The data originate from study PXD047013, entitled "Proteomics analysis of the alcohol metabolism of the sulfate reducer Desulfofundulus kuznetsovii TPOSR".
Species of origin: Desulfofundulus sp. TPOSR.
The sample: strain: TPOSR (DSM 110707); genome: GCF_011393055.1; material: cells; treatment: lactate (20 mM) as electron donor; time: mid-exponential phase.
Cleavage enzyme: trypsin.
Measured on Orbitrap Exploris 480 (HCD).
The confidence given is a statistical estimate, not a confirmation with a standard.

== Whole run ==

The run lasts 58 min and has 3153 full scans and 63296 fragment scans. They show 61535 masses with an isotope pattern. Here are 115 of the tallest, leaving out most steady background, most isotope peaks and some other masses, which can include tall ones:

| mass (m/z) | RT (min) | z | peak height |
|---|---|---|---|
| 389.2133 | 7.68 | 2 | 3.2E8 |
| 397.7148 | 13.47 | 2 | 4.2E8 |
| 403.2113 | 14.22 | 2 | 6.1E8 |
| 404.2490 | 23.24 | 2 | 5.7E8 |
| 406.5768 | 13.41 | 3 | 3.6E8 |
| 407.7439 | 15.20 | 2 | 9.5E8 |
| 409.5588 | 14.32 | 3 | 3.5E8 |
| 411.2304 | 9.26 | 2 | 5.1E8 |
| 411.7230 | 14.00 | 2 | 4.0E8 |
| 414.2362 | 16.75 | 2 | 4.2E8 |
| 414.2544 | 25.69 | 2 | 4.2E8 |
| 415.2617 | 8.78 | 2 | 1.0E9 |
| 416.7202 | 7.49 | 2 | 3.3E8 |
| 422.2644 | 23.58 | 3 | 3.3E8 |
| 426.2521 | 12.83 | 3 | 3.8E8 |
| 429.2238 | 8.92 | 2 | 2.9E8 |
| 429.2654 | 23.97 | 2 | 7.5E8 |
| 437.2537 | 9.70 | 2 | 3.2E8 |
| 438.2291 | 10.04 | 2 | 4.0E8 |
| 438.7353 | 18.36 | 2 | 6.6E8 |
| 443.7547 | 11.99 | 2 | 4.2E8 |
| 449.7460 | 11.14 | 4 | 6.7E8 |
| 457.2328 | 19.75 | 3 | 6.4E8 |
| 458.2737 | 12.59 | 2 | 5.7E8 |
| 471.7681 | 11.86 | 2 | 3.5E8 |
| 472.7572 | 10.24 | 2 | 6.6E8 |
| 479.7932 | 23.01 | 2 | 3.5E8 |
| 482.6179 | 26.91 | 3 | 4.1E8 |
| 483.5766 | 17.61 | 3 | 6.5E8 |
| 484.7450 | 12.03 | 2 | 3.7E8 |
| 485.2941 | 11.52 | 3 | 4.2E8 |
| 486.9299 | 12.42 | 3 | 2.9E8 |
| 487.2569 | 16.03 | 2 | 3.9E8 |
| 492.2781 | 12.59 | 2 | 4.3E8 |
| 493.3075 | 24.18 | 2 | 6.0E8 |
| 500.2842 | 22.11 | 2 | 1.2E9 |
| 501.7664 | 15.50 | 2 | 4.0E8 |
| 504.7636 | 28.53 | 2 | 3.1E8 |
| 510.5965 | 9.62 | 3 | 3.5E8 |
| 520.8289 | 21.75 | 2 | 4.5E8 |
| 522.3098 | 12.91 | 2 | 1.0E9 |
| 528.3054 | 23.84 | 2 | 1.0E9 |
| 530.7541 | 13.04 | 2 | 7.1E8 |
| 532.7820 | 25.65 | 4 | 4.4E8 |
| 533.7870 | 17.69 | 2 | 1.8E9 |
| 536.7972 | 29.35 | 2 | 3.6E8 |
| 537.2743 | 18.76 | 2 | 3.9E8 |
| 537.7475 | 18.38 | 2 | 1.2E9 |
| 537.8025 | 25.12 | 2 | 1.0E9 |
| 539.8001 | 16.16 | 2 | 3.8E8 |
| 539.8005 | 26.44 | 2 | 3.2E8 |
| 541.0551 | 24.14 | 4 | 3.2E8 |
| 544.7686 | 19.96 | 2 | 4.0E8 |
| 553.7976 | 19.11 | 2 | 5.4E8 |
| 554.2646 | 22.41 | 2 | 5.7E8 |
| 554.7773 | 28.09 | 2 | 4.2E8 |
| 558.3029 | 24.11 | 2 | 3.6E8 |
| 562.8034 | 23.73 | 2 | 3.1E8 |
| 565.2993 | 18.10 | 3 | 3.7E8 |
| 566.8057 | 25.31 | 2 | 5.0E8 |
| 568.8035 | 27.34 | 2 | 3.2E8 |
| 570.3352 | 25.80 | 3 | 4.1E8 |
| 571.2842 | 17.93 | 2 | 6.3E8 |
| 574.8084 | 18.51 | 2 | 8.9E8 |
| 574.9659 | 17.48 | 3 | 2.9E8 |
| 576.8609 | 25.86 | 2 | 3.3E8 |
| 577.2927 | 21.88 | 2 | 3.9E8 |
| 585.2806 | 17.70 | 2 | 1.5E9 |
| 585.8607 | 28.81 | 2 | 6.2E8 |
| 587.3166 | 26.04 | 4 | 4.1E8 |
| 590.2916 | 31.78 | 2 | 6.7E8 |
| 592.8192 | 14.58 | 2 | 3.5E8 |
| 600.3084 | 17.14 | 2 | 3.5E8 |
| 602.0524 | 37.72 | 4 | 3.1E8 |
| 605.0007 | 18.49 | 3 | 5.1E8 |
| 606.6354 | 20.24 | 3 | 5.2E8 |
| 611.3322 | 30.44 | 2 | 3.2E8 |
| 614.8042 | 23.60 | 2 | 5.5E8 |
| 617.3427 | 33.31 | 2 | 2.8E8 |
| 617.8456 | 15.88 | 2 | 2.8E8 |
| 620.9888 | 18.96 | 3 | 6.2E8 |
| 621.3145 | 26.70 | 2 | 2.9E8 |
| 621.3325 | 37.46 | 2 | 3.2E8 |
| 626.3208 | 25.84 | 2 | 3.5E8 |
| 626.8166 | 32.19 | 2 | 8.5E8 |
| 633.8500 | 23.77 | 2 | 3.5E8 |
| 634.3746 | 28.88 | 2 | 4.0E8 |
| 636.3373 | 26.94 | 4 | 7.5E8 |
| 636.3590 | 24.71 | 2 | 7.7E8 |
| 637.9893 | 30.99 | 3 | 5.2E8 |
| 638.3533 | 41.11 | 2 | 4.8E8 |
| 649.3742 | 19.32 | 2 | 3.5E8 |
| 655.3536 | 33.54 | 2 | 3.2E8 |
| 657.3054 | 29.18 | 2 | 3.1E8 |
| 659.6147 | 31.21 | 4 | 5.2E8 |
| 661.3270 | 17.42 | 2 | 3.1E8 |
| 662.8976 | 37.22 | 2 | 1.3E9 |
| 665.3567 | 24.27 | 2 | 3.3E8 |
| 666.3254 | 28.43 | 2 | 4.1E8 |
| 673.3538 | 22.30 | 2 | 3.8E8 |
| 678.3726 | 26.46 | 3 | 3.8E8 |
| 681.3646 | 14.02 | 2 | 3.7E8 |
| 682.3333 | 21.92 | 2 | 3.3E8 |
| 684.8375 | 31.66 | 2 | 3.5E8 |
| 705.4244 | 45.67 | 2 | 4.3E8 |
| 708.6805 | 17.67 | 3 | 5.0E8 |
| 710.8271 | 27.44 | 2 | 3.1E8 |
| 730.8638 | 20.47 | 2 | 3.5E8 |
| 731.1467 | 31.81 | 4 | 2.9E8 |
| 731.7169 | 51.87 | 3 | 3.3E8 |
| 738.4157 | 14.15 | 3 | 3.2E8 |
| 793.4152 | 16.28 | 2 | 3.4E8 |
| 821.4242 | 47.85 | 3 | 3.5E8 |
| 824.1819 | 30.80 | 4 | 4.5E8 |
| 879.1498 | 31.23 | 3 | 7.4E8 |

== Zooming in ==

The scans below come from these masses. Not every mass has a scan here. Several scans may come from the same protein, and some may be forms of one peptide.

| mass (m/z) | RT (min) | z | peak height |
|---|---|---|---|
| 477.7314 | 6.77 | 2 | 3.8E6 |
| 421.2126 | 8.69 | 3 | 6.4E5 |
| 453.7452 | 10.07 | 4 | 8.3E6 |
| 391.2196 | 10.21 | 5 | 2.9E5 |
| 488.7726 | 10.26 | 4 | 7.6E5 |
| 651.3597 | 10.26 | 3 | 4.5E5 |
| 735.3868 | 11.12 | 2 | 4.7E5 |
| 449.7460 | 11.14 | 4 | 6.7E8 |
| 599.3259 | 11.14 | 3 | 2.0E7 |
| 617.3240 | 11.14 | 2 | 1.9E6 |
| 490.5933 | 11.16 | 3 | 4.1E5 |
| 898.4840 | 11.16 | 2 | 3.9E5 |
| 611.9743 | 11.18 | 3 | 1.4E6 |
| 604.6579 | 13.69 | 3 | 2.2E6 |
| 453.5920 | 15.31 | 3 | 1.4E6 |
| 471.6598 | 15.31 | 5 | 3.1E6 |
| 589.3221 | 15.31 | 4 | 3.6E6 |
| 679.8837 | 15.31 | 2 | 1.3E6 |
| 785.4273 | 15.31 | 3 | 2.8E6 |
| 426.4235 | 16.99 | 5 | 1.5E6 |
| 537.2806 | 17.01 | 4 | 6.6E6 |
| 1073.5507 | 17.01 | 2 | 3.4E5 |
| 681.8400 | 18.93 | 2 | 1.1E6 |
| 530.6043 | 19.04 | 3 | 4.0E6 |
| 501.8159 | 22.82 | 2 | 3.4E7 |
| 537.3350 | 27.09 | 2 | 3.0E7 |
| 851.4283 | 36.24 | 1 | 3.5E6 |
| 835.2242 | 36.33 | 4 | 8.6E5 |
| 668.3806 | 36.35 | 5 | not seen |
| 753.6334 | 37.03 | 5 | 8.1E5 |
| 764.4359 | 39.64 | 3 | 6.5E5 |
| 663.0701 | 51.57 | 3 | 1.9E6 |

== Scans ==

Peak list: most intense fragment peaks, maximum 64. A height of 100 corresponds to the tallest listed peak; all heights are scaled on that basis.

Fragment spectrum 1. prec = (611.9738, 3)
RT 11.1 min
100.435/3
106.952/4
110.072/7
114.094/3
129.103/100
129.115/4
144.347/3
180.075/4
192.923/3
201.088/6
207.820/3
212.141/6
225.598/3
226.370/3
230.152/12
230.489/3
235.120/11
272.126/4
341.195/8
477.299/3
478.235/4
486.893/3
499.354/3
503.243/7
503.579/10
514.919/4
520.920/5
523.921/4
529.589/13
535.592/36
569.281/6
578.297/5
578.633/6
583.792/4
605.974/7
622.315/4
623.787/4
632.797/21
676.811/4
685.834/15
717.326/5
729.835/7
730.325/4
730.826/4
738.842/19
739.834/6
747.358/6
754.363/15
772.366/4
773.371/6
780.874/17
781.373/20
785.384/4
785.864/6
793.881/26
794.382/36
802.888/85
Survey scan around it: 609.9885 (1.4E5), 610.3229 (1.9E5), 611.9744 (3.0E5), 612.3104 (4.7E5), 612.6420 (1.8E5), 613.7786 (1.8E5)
Possible peptides:
  TKPHVNVGTIGHVDHGK with a calcium ion in place of two protons (+37.947 Da); the site is not settled, 0.30
  something unlisted, 0.70
Assignments:
  110.072 immonium H
  129.103 y(1)-H2O
  212.141 b(2)-H2O
  230.152 b(2)
  341.195 y(3)
  503.243 y(14)(3+)
  503.579 y(14)(3+) M+1
  535.592 y(15)(3+)
  578.297 y(16)(3+)
  578.633 y(16)(3+) M+1
  605.974 prec-H2O(3+)
  685.834 y(13)(2+)
  754.363 y(14)(2+)
  793.881 y(15)-H2O(2+)
  794.382 y(15)-NH3(2+)
  802.888 y(15)(2+)

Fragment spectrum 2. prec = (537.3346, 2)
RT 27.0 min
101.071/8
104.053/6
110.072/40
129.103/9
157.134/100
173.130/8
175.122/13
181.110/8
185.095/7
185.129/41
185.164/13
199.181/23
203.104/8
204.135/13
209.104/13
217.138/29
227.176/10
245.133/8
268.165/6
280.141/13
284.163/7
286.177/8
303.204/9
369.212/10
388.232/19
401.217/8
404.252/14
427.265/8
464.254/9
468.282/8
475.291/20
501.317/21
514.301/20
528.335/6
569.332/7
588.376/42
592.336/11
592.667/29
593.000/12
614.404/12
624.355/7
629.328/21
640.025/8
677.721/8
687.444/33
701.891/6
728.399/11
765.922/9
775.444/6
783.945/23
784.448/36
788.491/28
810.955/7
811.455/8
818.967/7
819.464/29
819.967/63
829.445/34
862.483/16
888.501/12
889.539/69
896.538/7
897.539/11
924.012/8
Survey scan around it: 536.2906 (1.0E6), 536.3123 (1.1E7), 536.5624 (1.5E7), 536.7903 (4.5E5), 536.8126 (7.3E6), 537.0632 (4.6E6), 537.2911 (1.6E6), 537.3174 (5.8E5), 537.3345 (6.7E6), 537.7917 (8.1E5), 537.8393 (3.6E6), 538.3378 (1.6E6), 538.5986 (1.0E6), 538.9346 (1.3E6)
Possible peptides:
  AITTVLATVGK, 0.99
Assignments:
  129.103 y(1)-H2O
  157.134 a(2)
  185.129 b(2)
  204.135 y(2)
  268.165 b(3)-H2O
  286.177 b(3)
  303.204 y(3)
  369.212 b(4)-H2O
  404.252 y(4)
  468.282 b(5)-H2O
  475.291 y(5)
  528.335 prec-H2O(2+)
  588.376 y(6)
  687.444 y(7)
  788.491 y(8)
  889.539 y(9)

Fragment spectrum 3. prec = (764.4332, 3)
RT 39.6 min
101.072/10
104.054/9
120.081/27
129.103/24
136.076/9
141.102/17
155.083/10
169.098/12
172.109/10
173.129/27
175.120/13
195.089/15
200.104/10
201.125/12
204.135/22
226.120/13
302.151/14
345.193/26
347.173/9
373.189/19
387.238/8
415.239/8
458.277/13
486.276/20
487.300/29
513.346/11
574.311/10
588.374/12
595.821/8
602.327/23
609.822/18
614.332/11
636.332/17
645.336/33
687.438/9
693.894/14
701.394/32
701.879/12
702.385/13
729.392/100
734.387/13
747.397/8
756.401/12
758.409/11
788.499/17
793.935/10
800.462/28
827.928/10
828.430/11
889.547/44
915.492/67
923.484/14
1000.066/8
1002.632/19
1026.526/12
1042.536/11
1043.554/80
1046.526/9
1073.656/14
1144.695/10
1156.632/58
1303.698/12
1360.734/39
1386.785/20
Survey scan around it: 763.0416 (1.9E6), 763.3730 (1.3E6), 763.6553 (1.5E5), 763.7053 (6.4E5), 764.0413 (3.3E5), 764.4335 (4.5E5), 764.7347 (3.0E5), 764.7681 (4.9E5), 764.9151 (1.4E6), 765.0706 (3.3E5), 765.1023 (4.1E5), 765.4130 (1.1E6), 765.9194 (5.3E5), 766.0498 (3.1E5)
Against scan 2, this peptide measures about 1217.62 Da heavier. Recurring here: that scan's y(2), y(6), y(7), y(8) and y(9).
Possible peptides:
  GHVDHGKTTLTAAITTVLATVGK, 0.90
Assignments:
  129.103 y(1)-H2O
  195.089 b(2)
  204.135 y(2)
  588.374 y(6)
  609.822 b(12)(2+)
  636.332 b(13)-H2O(2+)
  645.336 b(13)(2+)
  687.438 y(7)
  701.879 b(14)(2+)
  702.385 b(14)(2+) M+1
  788.499 y(8)
  889.547 y(9)
  1002.632 y(10)
  1046.526 b(10)
  1073.656 y(11)
  1144.695 y(12)

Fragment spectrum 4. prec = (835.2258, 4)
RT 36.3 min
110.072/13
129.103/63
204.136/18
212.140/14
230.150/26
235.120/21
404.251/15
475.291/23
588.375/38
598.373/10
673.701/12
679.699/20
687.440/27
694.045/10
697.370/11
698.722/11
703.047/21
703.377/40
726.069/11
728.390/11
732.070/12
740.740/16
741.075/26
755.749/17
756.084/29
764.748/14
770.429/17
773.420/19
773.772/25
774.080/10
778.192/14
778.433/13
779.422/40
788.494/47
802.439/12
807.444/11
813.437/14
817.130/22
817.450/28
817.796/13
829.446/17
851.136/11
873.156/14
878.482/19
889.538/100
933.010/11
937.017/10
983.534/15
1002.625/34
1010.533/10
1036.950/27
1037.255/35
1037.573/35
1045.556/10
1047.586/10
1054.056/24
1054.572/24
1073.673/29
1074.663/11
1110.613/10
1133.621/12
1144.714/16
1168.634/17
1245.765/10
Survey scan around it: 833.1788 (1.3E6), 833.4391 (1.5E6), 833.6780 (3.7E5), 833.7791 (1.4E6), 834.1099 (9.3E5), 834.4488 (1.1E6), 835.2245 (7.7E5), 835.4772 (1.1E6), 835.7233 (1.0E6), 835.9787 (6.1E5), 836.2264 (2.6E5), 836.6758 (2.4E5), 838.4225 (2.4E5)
Compared with scan 3, this peptide measures about 1046.60 Da heavier. The peaks in common include scan 3's y(2), y(6), y(7), y(8), y(9), y(10), y(11) and y(12). Moved by the same mass, divided by the ion's charge: scan 3's b(13)(2+) to 1168.634 (b(23)(2+) here).
Possible peptides:
  TKPHVNVGTIGHVDHGKTTLTAAITTVLATVGK, 0.90
Assignments:
  110.072 immonium H
  129.103 y(1)-H2O
  204.136 y(2)
  212.140 b(2)-H2O
  230.150 b(2)
  235.120 int PH
  404.251 y(4)
  475.291 y(5)
  588.375 y(6)
  687.440 y(7)
  728.390 b(14)(2+)
  732.070 b(21)(3+)
  755.749 b(22)(3+)
  756.084 b(22)(3+) M+1
  779.422 b(23)(3+)
  788.494 y(8)
  817.130 b(24)(3+)
  889.538 y(9)
  1002.625 y(10)
  1047.586 b(10)
  1073.673 y(11)
  1144.714 y(12)
  1168.634 b(23)(2+)
  1245.765 y(13)

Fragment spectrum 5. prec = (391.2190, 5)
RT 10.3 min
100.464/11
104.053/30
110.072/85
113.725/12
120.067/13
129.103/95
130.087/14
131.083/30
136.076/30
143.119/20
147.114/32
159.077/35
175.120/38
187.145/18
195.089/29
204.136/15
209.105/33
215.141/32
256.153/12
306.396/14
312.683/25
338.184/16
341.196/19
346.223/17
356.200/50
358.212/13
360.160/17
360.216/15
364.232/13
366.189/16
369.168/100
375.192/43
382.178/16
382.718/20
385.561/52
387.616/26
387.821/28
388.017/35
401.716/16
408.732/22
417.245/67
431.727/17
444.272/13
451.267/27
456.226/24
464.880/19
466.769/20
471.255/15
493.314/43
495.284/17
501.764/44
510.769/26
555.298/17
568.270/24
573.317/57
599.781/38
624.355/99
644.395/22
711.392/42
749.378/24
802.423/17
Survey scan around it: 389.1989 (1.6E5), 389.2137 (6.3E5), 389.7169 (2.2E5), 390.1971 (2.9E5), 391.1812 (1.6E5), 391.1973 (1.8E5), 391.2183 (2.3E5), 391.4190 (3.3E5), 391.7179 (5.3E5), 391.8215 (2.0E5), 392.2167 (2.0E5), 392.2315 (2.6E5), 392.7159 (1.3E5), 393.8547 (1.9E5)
Possible peptides:
  RTKPHVNVGTIGHVDHGK, 0.99
Assignments:
  110.072 immonium H
  129.103 y(1)-H2O
  130.087 y(1)-NH3
  147.114 y(1)
  204.136 y(2)
  341.196 y(3)
  360.216 b(6)(2+)
  366.189 y(7)-H2O(2+)
  375.192 y(7)(2+)
  387.616 prec-H2O(5+)
  387.821 prec-NH3(5+)
  408.732 b(7)-NH3(2+)
  417.245 b(7)(2+)
  431.727 y(8)(2+)
  456.226 y(4)
  466.769 b(8)(2+)
  495.284 b(9)(2+)
  501.764 y(10)-H2O(2+)
  510.769 y(10)(2+)
  555.298 y(5)
  749.378 y(7)

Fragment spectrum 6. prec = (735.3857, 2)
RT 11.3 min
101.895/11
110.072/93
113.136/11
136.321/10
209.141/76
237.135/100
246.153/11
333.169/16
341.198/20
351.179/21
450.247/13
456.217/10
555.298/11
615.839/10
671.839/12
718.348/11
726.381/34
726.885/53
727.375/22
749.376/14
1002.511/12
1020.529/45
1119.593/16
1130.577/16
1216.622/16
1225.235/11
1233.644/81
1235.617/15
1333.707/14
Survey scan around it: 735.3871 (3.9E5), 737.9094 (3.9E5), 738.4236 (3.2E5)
Relative to scan 5, this peptide measures about 482.30 Da lighter. The peaks in common include scan 5's y(3), y(4), y(5) and y(7).
Possible peptides:
  HVNVGTIGHVDHGK, 0.99
Assignments:
  110.072 immonium H
  209.141 a(2)
  237.135 b(2)
  333.169 b(3)-H2O
  341.198 y(3)
  351.179 b(3)
  450.247 b(4)
  456.217 y(4)
  555.298 y(5)
  726.381 prec-H2O(2+)
  726.885 prec-NH3(2+)
  749.376 y(7)
  1002.511 y(10)-H2O
  1020.529 y(10)
  1119.593 y(11)
  1216.622 y(12)-NH3
  1233.644 y(12)

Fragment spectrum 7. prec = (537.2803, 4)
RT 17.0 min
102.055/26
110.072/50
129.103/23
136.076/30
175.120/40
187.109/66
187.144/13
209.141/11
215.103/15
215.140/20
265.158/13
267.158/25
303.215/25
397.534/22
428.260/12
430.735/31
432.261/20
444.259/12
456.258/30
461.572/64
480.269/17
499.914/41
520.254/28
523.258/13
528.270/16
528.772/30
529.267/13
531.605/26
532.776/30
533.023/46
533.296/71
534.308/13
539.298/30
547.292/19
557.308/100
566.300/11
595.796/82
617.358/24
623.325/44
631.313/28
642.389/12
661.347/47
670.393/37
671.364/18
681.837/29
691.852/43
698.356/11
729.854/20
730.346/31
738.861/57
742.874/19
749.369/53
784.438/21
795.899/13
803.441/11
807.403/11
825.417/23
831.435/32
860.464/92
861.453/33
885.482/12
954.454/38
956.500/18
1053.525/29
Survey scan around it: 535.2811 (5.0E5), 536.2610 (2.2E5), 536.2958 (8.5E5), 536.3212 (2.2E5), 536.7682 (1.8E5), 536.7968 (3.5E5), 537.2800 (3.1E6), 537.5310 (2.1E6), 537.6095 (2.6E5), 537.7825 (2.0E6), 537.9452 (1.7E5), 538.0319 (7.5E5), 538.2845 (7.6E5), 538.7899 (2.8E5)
Possible peptides:
  ERGITINTAHVEYETEKR, 0.99
Assignments:
  102.055 a(1)
  110.072 immonium H
  136.076 immonium Y
  175.120 y(1)
  187.144 int IT-CO
  215.140 int IT
  267.158 y(4)(2+)
  303.215 y(2)
  397.534 y(9)(3+)
  428.260 a(4)
  432.261 y(3)
  456.258 b(4)
  532.776 prec-H2O(4+)
  533.023 prec-NH3(4+)
  539.298 b(5)-H2O
  547.292 b(10)(2+)
  557.308 b(5)
  595.796 y(9)(2+)
  631.313 y(10)(2+)
  661.347 b(12)(2+)
  670.393 b(6)
  681.837 y(11)(2+)
  729.854 y(12)-H2O(2+)
  730.346 y(12)-NH3(2+)
  738.861 y(12)(2+)
  742.874 b(13)(2+)
  784.438 b(7)
  807.403 b(14)(2+)
  825.417 y(6)
  885.482 b(8)
  954.454 y(7)
  1053.525 y(8)

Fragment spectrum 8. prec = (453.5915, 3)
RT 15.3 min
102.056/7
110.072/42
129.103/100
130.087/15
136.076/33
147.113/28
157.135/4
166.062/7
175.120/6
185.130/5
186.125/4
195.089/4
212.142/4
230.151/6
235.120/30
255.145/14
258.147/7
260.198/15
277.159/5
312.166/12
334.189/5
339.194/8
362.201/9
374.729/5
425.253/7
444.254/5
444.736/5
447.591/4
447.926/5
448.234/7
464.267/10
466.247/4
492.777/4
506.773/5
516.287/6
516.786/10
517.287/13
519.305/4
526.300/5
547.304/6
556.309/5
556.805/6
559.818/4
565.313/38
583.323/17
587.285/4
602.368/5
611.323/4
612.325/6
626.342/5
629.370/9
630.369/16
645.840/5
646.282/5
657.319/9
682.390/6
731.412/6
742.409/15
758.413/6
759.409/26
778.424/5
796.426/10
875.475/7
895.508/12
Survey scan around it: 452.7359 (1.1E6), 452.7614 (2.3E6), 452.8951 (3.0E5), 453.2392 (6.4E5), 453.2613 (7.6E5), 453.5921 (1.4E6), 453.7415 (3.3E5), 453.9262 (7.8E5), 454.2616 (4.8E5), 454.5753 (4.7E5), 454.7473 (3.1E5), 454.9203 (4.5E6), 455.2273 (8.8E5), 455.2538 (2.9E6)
Possible peptides:
  TKPHVNVGTIGHV, 0.99
Assignments:
  110.072 immonium H
  212.142 b(2)-H2O
  230.151 b(2)
  255.145 y(2)
  258.147 int VGT
  312.166 y(3)
  334.189 int PHV
  339.194 b(6)(2+)
  425.253 y(4)
  447.591 prec-H2O(3+)
  447.926 prec-H2O(3+) M+1
  448.234 int PHVN
  464.267 b(4)
  516.786 y(10)(2+)
  526.300 y(5)
  547.304 int PHVNV
  556.309 y(11)-H2O(2+)
  556.805 y(11)-NH3(2+)
  565.313 y(11)(2+)
  583.323 y(6)
  682.390 y(7)
  759.409 b(7)-NH3
  778.424 y(8)-H2O
  796.426 y(8)
  895.508 y(9)

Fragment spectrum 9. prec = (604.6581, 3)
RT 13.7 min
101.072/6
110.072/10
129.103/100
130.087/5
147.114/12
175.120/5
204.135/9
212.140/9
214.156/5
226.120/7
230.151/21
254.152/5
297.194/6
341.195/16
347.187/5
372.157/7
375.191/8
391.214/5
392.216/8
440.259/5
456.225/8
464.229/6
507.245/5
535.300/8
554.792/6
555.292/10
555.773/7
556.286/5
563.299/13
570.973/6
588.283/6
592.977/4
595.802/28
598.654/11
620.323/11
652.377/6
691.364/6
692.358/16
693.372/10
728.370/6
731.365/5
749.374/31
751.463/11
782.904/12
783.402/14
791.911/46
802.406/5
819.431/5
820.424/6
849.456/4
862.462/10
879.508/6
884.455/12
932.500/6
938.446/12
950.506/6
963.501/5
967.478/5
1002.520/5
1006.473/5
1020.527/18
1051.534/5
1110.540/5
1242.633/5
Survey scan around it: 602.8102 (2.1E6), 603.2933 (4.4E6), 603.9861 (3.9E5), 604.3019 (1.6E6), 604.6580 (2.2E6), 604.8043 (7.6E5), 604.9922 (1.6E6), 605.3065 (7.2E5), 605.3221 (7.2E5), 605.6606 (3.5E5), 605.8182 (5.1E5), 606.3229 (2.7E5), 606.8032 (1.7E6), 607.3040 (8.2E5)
Compared with scan 5, this peptide measures about 140.11 Da lighter. Shared peaks include scan 5's y(1), y(2), y(3), y(4), y(5), y(7) and y(7)(2+). Moved by the same mass, divided by the ion's charge: scan 5's b(7)(2+) to 347.187 (b(6)(2+) here).
Possible peptides:
  TKPH(ox)VNVGTIGHVDHGK, 0.55
  TKP(ox)HVNVGTIGHVDHGK, 0.20
  something unlisted, 0.25
The fragments leave the site open.
Assignments, taking the likeliest candidate:
  110.072 immonium H
  129.103 y(1)-H2O
  130.087 y(1)-NH3
  147.114 y(1)
  204.135 y(2)
  212.140 b(2)-H2O
  230.151 b(2)
  341.195 y(3)
  347.187 b(6)(2+)
  375.191 y(7)(2+)
  456.225 y(4)
  464.229 int PH(ox)VN
  555.292 y(5)
  563.299 int PH(ox)VNV
  570.973 y(16)(3+)
  598.654 prec-H2O(3+)
  620.323 int PH(ox)VNVG
  692.358 y(6)
  693.372 b(6)
  731.365 y(7)-H2O
  749.374 y(7)
  782.904 y(15)-H2O(2+)
  783.402 y(15)-NH3(2+)
  791.911 y(15)(2+)
  849.456 b(8)
  862.462 y(8)
  932.500 b(9)-H2O
  950.506 b(9)
  963.501 y(9)
  1002.520 y(10)-H2O
  1020.527 y(10)

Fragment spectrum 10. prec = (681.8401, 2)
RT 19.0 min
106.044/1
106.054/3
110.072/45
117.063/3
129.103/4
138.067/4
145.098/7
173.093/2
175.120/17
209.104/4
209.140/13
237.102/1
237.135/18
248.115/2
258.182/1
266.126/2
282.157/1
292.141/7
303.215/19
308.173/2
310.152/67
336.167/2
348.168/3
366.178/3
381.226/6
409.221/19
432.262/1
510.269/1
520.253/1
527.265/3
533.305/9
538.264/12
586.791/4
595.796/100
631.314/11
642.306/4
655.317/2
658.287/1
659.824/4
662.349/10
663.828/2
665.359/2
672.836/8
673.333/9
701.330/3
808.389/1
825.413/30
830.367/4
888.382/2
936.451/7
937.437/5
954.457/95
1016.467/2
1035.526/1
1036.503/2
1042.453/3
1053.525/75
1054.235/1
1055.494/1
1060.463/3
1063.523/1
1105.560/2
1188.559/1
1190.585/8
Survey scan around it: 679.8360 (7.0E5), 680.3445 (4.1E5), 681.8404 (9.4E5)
Compared with scan 7, this peptide measures about 783.43 Da lighter. The peaks in common include that scan's y(1), y(2), y(3), y(6), y(7), y(8), y(9)(2+) and y(10)(2+).
Possible peptides:
  TAHVEYETEKR, 0.99
Assignments:
  110.072 immonium H
  145.098 a(2)
  173.093 b(2)
  175.120 y(1)
  209.104 int AH
  209.140 int HV-CO
  237.135 int HV
  282.157 a(3)
  292.141 b(3)-H2O
  303.215 y(2)
  308.173 int AHV
  310.152 b(3)
  348.168 int HVE-H2O
  366.178 int HVE
  381.226 a(4)
  409.221 b(4)
  432.262 y(3)
  510.269 a(5)
  520.253 b(5)-H2O
  527.265 y(8)(2+)
  533.305 y(4)
  538.264 b(5)
  586.791 y(9)-H2O(2+)
  595.796 y(9)(2+)
  631.314 y(10)(2+)
  662.349 y(5)
  672.836 prec-H2O(2+)
  673.333 a(6)
  701.330 b(6)
  808.389 y(6)-NH3
  825.413 y(6)
  830.367 b(7)
  936.451 y(7)-H2O
  937.437 y(7)-NH3
  954.457 y(7)
  1036.503 y(8)-NH3
  1042.453 b(9)-H2O
  1053.525 y(8)
  1060.463 b(9)
  1188.559 b(10)
  1190.585 y(9)

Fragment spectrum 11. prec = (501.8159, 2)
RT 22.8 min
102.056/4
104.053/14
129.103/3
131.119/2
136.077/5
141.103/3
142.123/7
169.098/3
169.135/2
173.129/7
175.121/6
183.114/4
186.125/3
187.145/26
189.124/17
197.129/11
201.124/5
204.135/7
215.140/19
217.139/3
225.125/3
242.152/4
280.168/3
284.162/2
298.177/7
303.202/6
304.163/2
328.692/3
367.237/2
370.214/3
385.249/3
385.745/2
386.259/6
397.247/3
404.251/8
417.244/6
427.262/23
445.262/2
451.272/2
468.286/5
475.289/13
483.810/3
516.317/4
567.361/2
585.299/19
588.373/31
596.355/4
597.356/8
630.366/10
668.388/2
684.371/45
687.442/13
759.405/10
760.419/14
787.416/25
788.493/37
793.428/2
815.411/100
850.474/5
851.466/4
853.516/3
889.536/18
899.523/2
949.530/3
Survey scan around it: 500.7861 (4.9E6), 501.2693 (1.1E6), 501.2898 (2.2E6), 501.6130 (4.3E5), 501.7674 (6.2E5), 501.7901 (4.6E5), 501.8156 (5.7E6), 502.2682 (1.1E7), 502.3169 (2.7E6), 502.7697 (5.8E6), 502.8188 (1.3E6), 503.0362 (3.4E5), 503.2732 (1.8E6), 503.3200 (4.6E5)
Relative to scan 2, this peptide measures about 71.04 Da lighter. The peaks in common include scan 2's y(2), y(3), y(4), y(5), y(6), y(7), y(8) and y(9). Shifted by that mass: scan 2's b(3) to 215.140 (b(2) here).
Possible peptides:
  ITTVLATVGK, 0.99
Assignments:
  129.103 y(1)-H2O
  186.125 y(2)-H2O
  187.145 a(2)
  197.129 b(2)-H2O
  204.135 y(2)
  215.140 b(2)
  298.177 b(3)-H2O
  303.202 y(3)
  385.745 y(8)-H2O(2+)
  397.247 b(4)-H2O
  404.251 y(4)
  475.289 y(5)
  588.373 y(6)
  687.442 y(7)
  788.493 y(8)
  889.536 y(9)

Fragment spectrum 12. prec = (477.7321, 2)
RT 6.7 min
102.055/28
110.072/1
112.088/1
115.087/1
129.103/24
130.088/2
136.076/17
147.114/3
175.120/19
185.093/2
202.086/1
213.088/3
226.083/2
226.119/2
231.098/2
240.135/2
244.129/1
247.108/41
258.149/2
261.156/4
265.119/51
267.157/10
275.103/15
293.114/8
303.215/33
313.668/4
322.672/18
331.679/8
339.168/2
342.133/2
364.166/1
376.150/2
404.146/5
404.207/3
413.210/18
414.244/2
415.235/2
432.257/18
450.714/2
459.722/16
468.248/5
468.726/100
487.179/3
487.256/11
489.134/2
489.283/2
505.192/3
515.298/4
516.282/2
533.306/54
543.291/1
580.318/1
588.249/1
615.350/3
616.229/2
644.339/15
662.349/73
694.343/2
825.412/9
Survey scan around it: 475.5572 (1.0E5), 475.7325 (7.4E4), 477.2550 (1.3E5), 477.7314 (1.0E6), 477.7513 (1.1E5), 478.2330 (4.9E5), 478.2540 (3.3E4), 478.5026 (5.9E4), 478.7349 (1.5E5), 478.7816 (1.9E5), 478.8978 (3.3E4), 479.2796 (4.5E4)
Compared with scan 10, this peptide measures about 408.22 Da lighter. Shared peaks include scan 10's y(1), y(2), y(3), y(4), y(5) and y(6). Moved by the same mass: scan 10's b(6) to 293.114 (b(2) here).
Possible peptides:
  EYETEKR, 0.99
Assignments:
  102.055 a(1)
  112.088 immonium R-NH3
  136.076 immonium Y
  175.120 y(1)
  213.088 int ET-H2O
  231.098 int ET
  258.149 y(4)-H2O(2+)
  265.119 a(2)
  267.157 y(4)(2+)
  275.103 b(2)-H2O
  293.114 b(2)
  303.215 y(2)
  322.672 y(5)-H2O(2+)
  331.679 y(5)(2+)
  404.146 b(3)-H2O
  404.207 y(6)-H2O(2+)
  413.210 y(6)(2+)
  414.244 y(3)-H2O
  415.235 y(3)-NH3
  432.257 y(3)
  468.726 prec-H2O(2+)
  505.192 b(4)-H2O
  515.298 y(4)-H2O
  516.282 y(4)-NH3
  533.306 y(4)
  644.339 y(5)-H2O
  662.349 y(5)
  825.412 y(6)

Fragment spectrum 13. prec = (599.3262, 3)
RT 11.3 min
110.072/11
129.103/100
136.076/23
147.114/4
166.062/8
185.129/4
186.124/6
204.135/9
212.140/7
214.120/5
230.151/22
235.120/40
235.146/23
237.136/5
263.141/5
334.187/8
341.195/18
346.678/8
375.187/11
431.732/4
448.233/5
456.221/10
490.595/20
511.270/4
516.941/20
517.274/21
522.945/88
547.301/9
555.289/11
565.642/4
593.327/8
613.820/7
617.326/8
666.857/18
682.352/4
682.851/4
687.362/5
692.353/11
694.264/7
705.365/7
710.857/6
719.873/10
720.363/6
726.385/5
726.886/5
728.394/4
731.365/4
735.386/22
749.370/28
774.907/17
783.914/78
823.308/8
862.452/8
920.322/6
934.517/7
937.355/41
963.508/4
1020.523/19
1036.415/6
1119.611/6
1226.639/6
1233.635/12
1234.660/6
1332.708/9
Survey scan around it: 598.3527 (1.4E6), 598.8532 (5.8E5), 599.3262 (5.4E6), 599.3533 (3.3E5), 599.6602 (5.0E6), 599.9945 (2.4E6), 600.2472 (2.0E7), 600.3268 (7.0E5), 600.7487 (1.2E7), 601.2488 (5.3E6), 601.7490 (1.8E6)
Against scan 5, this peptide measures about 156.10 Da lighter. The peaks in common include scan 5's y(1), y(2), y(3), y(4), y(5), y(7), y(7)(2+) and y(8)(2+).
Possible peptides:
  TKPHVNVGTIGHVDHGK, 0.99
Assignments:
  110.072 immonium H
  129.103 y(1)-H2O
  147.114 y(1)
  186.124 y(2)-H2O
  204.135 y(2)
  212.140 b(2)-H2O
  214.120 int VN
  230.151 b(2)
  235.120 int PH
  237.136 int HV
  334.187 int PHV
  341.195 y(3)
  346.678 y(6)(2+)
  375.187 y(7)(2+)
  431.732 y(8)(2+)
  448.233 int PHVN
  456.221 y(4)
  490.595 y(14)(3+)
  522.945 y(15)(3+)
  547.301 int PHVNV
  555.289 y(5)
  565.642 y(16)(3+)
  593.327 prec-H2O(3+)
  617.326 y(12)(2+)
  666.857 y(13)(2+)
  692.353 y(6)
  719.873 b(14)-NH3(2+)
  726.385 y(14)-H2O(2+)
  726.886 y(14)-H2O(2+) M+1
  728.394 b(14)(2+)
  731.365 y(7)-H2O
  735.386 y(14)(2+)
  749.370 y(7)
  774.907 y(15)-H2O(2+)
  783.914 y(15)(2+)
  862.452 y(8)
  934.517 b(9)
  963.508 y(9)
  1020.523 y(10)
  1119.611 y(11)
  1233.635 y(12)
  1332.708 y(13)

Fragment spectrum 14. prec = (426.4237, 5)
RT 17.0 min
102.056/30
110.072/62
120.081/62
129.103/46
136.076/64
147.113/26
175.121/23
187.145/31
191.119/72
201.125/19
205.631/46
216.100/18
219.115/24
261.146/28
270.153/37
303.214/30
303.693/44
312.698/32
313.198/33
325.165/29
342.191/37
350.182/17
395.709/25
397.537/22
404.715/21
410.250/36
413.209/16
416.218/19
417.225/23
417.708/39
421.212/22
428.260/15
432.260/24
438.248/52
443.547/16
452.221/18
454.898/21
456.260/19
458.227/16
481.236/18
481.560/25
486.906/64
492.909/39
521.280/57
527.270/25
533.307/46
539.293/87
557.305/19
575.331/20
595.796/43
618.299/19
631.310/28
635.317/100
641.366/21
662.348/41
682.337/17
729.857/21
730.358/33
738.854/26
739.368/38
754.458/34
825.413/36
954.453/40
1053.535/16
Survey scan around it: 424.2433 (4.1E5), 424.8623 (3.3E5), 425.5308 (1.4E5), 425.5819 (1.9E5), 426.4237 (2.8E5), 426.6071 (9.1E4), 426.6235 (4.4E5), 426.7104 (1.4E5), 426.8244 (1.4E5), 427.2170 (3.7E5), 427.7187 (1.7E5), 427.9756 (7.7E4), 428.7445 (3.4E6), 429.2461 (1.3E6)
Possible peptides: unidentified

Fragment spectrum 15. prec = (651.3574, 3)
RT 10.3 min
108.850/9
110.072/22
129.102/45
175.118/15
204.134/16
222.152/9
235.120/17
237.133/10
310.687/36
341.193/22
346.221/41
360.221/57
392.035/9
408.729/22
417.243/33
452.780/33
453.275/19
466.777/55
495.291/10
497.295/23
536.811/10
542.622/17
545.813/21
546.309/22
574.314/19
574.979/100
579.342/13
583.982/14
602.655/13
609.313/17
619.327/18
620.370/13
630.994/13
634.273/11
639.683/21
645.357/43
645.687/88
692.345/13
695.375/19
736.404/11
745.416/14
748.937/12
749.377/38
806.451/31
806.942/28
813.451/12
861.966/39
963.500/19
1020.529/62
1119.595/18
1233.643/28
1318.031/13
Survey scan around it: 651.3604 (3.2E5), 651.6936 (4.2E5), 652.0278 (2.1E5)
The same neutral mass as scan 5, at another charge and at about the same time. Shared peaks include scan 5's b(6)(2+), b(7)(2+), b(8)(2+), b(9)(2+), y(2), y(3) and y(7).
Possible peptides:
  RTKPHVNVGTIGHVDHGK, 0.99
Assignments:
  110.072 immonium H
  129.102 y(1)-H2O
  204.134 y(2)
  235.120 int PH
  310.687 b(5)(2+)
  341.193 y(3)
  360.221 b(6)(2+)
  408.729 b(7)-NH3(2+)
  417.243 b(7)(2+)
  466.777 b(8)(2+)
  495.291 b(9)(2+)
  536.811 b(10)-H2O(2+)
  545.813 b(10)(2+)
  546.309 b(10)(2+) M+1
  620.370 b(5)
  645.357 prec-H2O(3+)
  645.687 prec-NH3(3+)
  692.345 y(6)
  748.937 b(14)(2+)
  749.377 y(7)
  806.451 b(15)(2+)
  963.500 y(9)
  1020.529 y(10)
  1119.595 y(11)
  1233.643 y(12)

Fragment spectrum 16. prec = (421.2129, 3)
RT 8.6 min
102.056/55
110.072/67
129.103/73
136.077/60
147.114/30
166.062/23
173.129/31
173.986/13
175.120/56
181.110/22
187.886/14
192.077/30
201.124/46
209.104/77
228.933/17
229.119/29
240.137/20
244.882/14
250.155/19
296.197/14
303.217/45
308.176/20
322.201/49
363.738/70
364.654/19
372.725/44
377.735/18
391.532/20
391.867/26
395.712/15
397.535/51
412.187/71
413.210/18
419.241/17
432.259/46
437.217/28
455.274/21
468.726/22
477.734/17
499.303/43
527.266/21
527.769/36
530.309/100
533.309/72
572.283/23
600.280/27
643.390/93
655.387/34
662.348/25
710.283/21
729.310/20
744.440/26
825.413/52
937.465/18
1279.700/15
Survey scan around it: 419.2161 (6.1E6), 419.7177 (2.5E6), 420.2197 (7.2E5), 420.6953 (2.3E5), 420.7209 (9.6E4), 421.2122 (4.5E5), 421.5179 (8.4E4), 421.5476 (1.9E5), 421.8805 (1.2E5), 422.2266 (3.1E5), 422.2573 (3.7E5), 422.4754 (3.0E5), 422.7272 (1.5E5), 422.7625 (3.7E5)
Relative to scan 10, the neutral mass is about 101.05 Da lighter. Recurring here: scan 10's y(1), y(2), y(3), y(4), y(5), y(6) and y(8)(2+). Moved by the same mass: that scan's b(3) to 209.104 (b(2) here), b(4) to 308.176 (b(3) here), b(5) to 437.217 (b(4) here), b(6) to 600.280 (b(5) here), b(7) to 729.310 (b(6) here).
Possible peptides:
  AHVEYETEKR, 0.99
Assignments:
  102.056 immonium E
  110.072 immonium H
  136.077 immonium Y
  175.120 y(1)
  181.110 a(2)
  209.104 b(2)
  303.217 y(2)
  308.176 b(3)
  397.535 y(9)(3+)
  413.210 y(6)(2+)
  432.259 y(3)
  437.217 b(4)
  468.726 y(7)-H2O(2+)
  477.734 y(7)(2+)
  527.266 y(8)(2+)
  533.309 y(4)
  572.283 a(5)
  600.280 b(5)
  662.348 y(5)
  729.310 b(6)
  825.413 y(6)

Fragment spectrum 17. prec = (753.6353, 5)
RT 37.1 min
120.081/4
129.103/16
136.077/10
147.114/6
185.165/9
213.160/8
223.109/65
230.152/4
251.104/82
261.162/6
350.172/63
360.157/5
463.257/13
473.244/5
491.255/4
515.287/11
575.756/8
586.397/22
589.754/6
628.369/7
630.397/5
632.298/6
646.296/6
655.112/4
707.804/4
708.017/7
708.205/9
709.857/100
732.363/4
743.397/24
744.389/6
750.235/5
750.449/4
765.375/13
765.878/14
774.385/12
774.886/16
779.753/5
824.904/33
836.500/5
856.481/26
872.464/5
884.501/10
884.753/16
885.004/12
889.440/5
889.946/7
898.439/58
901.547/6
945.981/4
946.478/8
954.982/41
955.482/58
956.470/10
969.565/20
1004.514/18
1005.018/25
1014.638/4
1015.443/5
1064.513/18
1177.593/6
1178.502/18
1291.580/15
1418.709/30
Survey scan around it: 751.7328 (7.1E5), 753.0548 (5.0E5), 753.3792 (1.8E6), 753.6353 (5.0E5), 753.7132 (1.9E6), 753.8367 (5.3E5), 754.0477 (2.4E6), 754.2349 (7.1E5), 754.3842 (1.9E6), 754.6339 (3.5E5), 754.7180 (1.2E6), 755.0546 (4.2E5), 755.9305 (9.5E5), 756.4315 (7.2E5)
Compared with scan 4, this peptide measures about 426.27 Da heavier. Recurring here: that scan's b(2). Shifted by that mass: that scan's y(2) to 630.397 (y(6) here), y(5) to 901.547 (y(9) here), y(6) to 1014.638 (y(10) here).
Possible peptides:
  TKPHVNVGTIGHVDHGKTTLTAAITTVLATVGKAQVK, 0.60
  something unlisted, 0.40
Assignments:
  129.103 y(1)-H2O
  147.114 y(1)
  230.152 b(2)
  630.397 y(6)
  707.804 y(35)(5+)
  750.235 prec-NH3(5+)
  836.500 y(17)(2+)
  884.501 b(26)(3+)
  901.547 y(9)
  1014.638 y(10)

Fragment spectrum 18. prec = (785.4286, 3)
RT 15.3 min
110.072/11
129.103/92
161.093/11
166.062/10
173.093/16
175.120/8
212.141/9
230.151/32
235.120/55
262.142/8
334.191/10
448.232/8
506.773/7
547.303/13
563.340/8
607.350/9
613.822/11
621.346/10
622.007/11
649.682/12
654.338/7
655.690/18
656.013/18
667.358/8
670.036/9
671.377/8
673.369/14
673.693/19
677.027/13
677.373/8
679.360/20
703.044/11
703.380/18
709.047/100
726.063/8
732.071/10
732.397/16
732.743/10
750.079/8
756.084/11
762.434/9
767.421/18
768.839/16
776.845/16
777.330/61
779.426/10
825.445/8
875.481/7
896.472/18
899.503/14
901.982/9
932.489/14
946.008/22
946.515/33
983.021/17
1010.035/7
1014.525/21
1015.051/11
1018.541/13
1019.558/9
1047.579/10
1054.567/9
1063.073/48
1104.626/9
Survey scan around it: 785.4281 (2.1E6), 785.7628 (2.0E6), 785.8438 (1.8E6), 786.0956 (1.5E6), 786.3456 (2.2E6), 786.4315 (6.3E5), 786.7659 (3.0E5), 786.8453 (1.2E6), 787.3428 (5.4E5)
Compared with scan 13, this peptide measures about 558.31 Da heavier. Recurring here: scan 13's b(2). Shifted by that mass, divided by the ion's charge: that scan's y(2) to 762.434 (y(8) here), y(3) to 899.503 (y(9) here), y(4) to 1014.525 (y(10) here), y(7)(2+) to 654.338 (y(13)(2+) here), y(12)(2+) to 896.472 (y(18)(2+) here).
Possible peptides:
  TKPHVNVGTIGHVDHGKTTLTAA, 0.99
Assignments:
  110.072 immonium H
  161.093 y(2)
  212.141 b(2)-H2O
  230.151 b(2)
  262.142 y(3)
  334.191 int PHV
  448.232 int PHVN
  547.303 int PHVNV
  563.340 b(5)
  621.346 b(12)(2+)
  654.338 y(13)(2+)
  677.373 b(6)
  709.047 y(21)(3+)
  762.434 y(8)
  779.426 prec-H2O(3+)
  825.445 b(16)(2+)
  896.472 y(18)(2+)
  899.503 y(9)
  946.008 y(19)(2+)
  946.515 y(19)(2+) M+1
  1014.525 y(10)
  1047.579 b(10)
  1054.567 y(21)-NH3(2+)
  1063.073 y(21)(2+)
  1104.626 b(11)

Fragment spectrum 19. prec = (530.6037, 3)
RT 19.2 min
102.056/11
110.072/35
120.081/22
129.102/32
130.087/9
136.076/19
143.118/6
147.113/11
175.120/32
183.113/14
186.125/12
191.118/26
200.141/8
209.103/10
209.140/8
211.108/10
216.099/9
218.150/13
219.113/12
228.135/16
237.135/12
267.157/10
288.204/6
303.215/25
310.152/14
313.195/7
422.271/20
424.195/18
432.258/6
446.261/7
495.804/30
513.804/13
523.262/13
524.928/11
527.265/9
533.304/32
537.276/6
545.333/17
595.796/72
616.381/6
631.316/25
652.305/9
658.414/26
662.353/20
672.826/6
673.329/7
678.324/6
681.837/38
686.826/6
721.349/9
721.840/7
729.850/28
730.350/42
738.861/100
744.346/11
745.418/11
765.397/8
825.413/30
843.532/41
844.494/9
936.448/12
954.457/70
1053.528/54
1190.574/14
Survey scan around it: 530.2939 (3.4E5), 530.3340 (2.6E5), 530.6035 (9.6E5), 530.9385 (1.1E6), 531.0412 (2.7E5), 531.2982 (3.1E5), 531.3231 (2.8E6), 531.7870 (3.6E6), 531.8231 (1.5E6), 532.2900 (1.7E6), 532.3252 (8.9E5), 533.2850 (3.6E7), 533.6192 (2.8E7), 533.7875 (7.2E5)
Compared with scan 10, this peptide measures about 227.12 Da heavier. Recurring here: that scan's y(5), y(6), y(7), y(8), y(8)(2+), y(9), y(9)(2+) and y(10)(2+). Shifted by that mass: that scan's b(3) to 537.276 (b(5) here), b(5) to 765.397 (b(7) here).
Possible peptides:
  INTAHVEYETEKR, 0.99
Assignments:
  102.056 immonium E
  110.072 immonium H
  136.076 immonium Y
  175.120 y(1)
  200.141 a(2)
  209.103 int AH
  209.140 int HV-CO
  211.108 b(2)-NH3
  216.099 int NT
  228.135 b(2)
  237.135 int HV
  267.157 y(4)(2+)
  303.215 y(2)
  310.152 int TAH
  424.195 int NTAH
  432.258 y(3)
  524.928 prec-NH3(3+)
  527.265 y(8)(2+)
  533.304 y(4)
  537.276 b(5)
  595.796 y(9)(2+)
  631.316 y(10)(2+)
  662.353 y(5)
  672.826 y(11)-H2O(2+)
  673.329 y(11)-NH3(2+)
  681.837 y(11)(2+)
  729.850 y(12)-H2O(2+)
  730.350 y(12)-NH3(2+)
  738.861 y(12)(2+)
  765.397 b(7)
  825.413 y(6)
  936.448 y(7)-H2O
  954.457 y(7)
  1053.528 y(8)
  1190.574 y(9)

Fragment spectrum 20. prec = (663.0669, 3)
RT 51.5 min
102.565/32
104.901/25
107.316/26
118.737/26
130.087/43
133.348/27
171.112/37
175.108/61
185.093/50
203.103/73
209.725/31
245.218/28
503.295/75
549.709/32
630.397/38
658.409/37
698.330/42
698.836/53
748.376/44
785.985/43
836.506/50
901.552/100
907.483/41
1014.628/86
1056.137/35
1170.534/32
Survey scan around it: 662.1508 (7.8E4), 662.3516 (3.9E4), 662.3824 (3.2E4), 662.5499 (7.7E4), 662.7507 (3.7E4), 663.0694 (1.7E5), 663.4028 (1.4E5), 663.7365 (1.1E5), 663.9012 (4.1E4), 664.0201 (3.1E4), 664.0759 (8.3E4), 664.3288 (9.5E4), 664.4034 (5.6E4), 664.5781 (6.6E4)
Possible peptides:
  TTLTAAITTVLATVGKAQVK, 0.90
Assignments:
  130.087 y(1)-NH3
  175.108 a(2)
  185.093 b(2)-H2O
  203.103 b(2)
  630.397 y(6)
  658.409 y(13)(2+)
  785.985 y(16)(2+)
  836.506 y(17)(2+)
  901.552 y(9)
  1014.628 y(10)

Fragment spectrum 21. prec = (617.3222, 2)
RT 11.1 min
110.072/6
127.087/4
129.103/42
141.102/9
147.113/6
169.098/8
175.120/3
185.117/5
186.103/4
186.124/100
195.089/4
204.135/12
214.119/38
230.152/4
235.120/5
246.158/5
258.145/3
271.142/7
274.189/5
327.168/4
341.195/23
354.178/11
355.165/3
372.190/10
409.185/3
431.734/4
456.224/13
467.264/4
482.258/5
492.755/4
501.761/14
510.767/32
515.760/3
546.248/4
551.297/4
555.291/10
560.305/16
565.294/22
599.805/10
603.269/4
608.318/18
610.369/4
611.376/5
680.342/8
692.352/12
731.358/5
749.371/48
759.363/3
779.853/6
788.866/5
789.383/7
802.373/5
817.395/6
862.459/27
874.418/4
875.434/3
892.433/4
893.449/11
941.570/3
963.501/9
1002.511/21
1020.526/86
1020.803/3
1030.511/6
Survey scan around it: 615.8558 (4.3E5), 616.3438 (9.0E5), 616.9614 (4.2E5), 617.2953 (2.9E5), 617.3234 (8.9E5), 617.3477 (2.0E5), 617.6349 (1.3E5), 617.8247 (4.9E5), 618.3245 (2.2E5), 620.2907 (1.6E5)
Compared with scan 6, the neutral mass is about 236.13 Da lighter. The two peak together, so the shorter may have broken off the longer in the ion source. Recurring here: that scan's y(3), y(4), y(5), y(7) and y(10). Moved by the same mass: that scan's b(4) to 214.119 (b(2) here).
Possible peptides:
  NVGTIGHVDHGK, 0.99
Assignments:
  110.072 immonium H
  129.103 y(1)-H2O
  147.113 y(1)
  186.124 a(2)
  195.089 int GH
  204.135 y(2)
  214.119 b(2)
  258.145 int VGT
  271.142 b(3)
  341.195 y(3)
  354.178 b(4)-H2O
  355.165 b(4)-NH3
  372.190 b(4)
  409.185 int GHVD
  431.734 y(8)(2+)
  456.224 y(4)
  467.264 b(5)-H2O
  482.258 y(9)(2+)
  501.761 y(10)-H2O(2+)
  510.767 y(10)(2+)
  515.760 b(10)(2+)
  551.297 y(11)-H2O(2+)
  555.291 y(5)
  560.305 y(11)(2+)
  608.318 prec-H2O(2+)
  692.352 y(6)
  731.358 y(7)-H2O
  749.371 y(7)
  862.459 y(8)
  875.434 b(9)-H2O
  893.449 b(9)
  963.501 y(9)
  1002.511 y(10)-H2O
  1020.526 y(10)
  1030.511 b(10)

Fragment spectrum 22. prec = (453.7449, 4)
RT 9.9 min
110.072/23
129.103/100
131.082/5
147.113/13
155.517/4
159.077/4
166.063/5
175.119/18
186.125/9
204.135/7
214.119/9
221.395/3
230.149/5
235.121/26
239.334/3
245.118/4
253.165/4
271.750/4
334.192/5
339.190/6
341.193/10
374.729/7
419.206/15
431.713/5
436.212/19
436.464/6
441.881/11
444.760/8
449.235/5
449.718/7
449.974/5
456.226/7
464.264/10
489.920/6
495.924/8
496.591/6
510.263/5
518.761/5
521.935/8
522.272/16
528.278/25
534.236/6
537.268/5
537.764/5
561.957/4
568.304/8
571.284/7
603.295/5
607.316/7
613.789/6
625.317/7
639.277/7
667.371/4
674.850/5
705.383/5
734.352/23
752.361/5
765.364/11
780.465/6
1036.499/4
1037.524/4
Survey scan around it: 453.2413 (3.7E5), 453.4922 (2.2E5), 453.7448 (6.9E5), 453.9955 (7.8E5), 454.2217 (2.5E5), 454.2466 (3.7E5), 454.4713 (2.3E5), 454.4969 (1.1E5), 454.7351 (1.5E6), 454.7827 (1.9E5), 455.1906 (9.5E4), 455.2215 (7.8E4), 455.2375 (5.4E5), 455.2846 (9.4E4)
Possible peptides:
  TKPHVNVGTIGH(ox)VDHGK, 0.45
  TKPHVNVGTIGHVDH(ox)GK, 0.10
  something unlisted, 0.45
The fragments leave the site open.
Assignments, taking the likeliest candidate:
  110.072 immonium H
  129.103 y(1)-H2O
  147.113 y(1)
  186.125 y(2)-H2O
  204.135 y(2)
  230.149 b(2)
  339.190 b(6)(2+)
  341.193 y(3)
  449.235 prec-H2O(4+)
  456.226 y(4)
  464.264 b(4)
  495.924 y(14)(3+)
  518.761 y(10)(2+)
  528.278 y(15)(3+)
  537.268 y(5)-H2O
  568.304 y(11)(2+)
  625.317 y(12)(2+)
  674.850 y(13)(2+)
  765.364 y(7)
  1036.499 y(10)

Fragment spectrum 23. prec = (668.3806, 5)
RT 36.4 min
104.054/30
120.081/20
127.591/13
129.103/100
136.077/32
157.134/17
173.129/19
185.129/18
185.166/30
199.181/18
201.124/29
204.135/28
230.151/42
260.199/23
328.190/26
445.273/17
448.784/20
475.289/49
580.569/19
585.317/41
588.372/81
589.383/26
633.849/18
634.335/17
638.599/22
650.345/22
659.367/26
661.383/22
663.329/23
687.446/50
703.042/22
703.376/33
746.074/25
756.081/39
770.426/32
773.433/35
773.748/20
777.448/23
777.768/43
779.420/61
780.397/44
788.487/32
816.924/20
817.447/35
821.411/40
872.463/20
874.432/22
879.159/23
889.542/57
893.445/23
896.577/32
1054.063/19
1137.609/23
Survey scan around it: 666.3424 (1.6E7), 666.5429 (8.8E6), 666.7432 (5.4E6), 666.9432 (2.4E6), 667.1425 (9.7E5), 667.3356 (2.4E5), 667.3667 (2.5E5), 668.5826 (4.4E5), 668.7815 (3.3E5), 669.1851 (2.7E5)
The same neutral mass as scan 4, in a different charge state and at about the same time. Recurring here: that scan's b(2), b(23)(3+), y(2), y(5), y(6), y(7), y(8) and y(9).
Possible peptides:
  TKPHVNVGTIGHVDHGKTTLTAAITTVLATVGK, 0.90
Assignments:
  129.103 y(1)-H2O
  204.135 y(2)
  230.151 b(2)
  445.273 y(9)(2+)
  475.289 y(5)
  588.372 y(6)
  659.367 b(6)-H2O
  687.446 y(7)
  779.420 b(23)(3+)
  788.487 y(8)
  816.924 b(16)-NH3(2+)
  889.542 y(9)

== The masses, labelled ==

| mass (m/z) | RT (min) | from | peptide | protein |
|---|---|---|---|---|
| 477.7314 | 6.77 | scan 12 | EYETEKR | tuf |
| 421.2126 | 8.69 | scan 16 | AHVEYETEKR | tuf |
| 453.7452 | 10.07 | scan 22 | TKPHVNVGTIGH(ox)VDHGK (only a guess) | tuf, if the peptide is right |
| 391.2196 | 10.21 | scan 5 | RTKPHVNVGTIGHVDHGK | tuf |
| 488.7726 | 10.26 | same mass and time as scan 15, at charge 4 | RTKPHVNVGTIGHVDHGK | tuf |
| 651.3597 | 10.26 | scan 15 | RTKPHVNVGTIGHVDHGK | tuf |
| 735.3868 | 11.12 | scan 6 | HVNVGTIGHVDHGK | tuf |
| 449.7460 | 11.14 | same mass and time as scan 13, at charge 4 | TKPHVNVGTIGHVDHGK | tuf |
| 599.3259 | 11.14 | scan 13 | TKPHVNVGTIGHVDHGK | tuf |
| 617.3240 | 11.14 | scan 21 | NVGTIGHVDHGK | tuf |
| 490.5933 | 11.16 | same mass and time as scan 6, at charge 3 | HVNVGTIGHVDHGK | tuf |
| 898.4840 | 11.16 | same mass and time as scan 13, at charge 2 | TKPHVNVGTIGHVDHGK | tuf |
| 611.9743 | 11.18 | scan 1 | TKPHVNVGTIGHVDHGK plus a calcium ion in place of two protons (+37.947 Da), site not determined (only a guess) | tuf, if the peptide is right |
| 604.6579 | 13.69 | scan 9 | TKPH(ox)VNVGTIGHVDHGK (uncertain) | tuf, if the peptide is right |
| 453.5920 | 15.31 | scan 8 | TKPHVNVGTIGHV | tuf |
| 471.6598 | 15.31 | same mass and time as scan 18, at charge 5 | TKPHVNVGTIGHVDHGKTTLTAA | tuf |
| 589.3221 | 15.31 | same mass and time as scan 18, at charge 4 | TKPHVNVGTIGHVDHGKTTLTAA | tuf |
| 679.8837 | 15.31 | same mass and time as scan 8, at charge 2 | TKPHVNVGTIGHV | tuf |
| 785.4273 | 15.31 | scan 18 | TKPHVNVGTIGHVDHGKTTLTAA | tuf |
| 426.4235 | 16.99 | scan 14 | not assigned | - |
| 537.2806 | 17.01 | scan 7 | ERGITINTAHVEYETEKR | tuf |
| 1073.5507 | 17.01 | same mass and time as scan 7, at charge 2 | ERGITINTAHVEYETEKR | tuf |
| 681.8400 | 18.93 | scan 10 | TAHVEYETEKR | tuf |
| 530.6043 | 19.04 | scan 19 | INTAHVEYETEKR | tuf |
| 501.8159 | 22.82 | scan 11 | ITTVLATVGK | tuf |
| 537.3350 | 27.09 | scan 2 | AITTVLATVGK | tuf |
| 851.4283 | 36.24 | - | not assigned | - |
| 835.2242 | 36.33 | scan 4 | TKPHVNVGTIGHVDHGKTTLTAAITTVLATVGK | tuf |
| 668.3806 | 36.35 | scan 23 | TKPHVNVGTIGHVDHGKTTLTAAITTVLATVGK | tuf |
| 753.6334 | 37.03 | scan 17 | TKPHVNVGTIGHVDHGKTTLTAAITTVLATVGKAQVK (uncertain) | tuf, if the peptide is right |
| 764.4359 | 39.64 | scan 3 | GHVDHGKTTLTAAITTVLATVGK | tuf |
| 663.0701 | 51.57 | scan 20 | TTLTAAITTVLATVGKAQVK | tuf |

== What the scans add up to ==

- Scans 2, 3, 4, 5, 6, 7, 8, 10, 11, 12, 13, 15, 16, 18, 19, 20, 21 and 23: 16 peptides of Elongation factor Tu (tuf, A0A1M6M036, Desulfofundulus thermosubterraneus). These scans cover residues 8-45 and 58-75 of its 400 residues. Scans 1, 9, 17 and 22 may belong here too.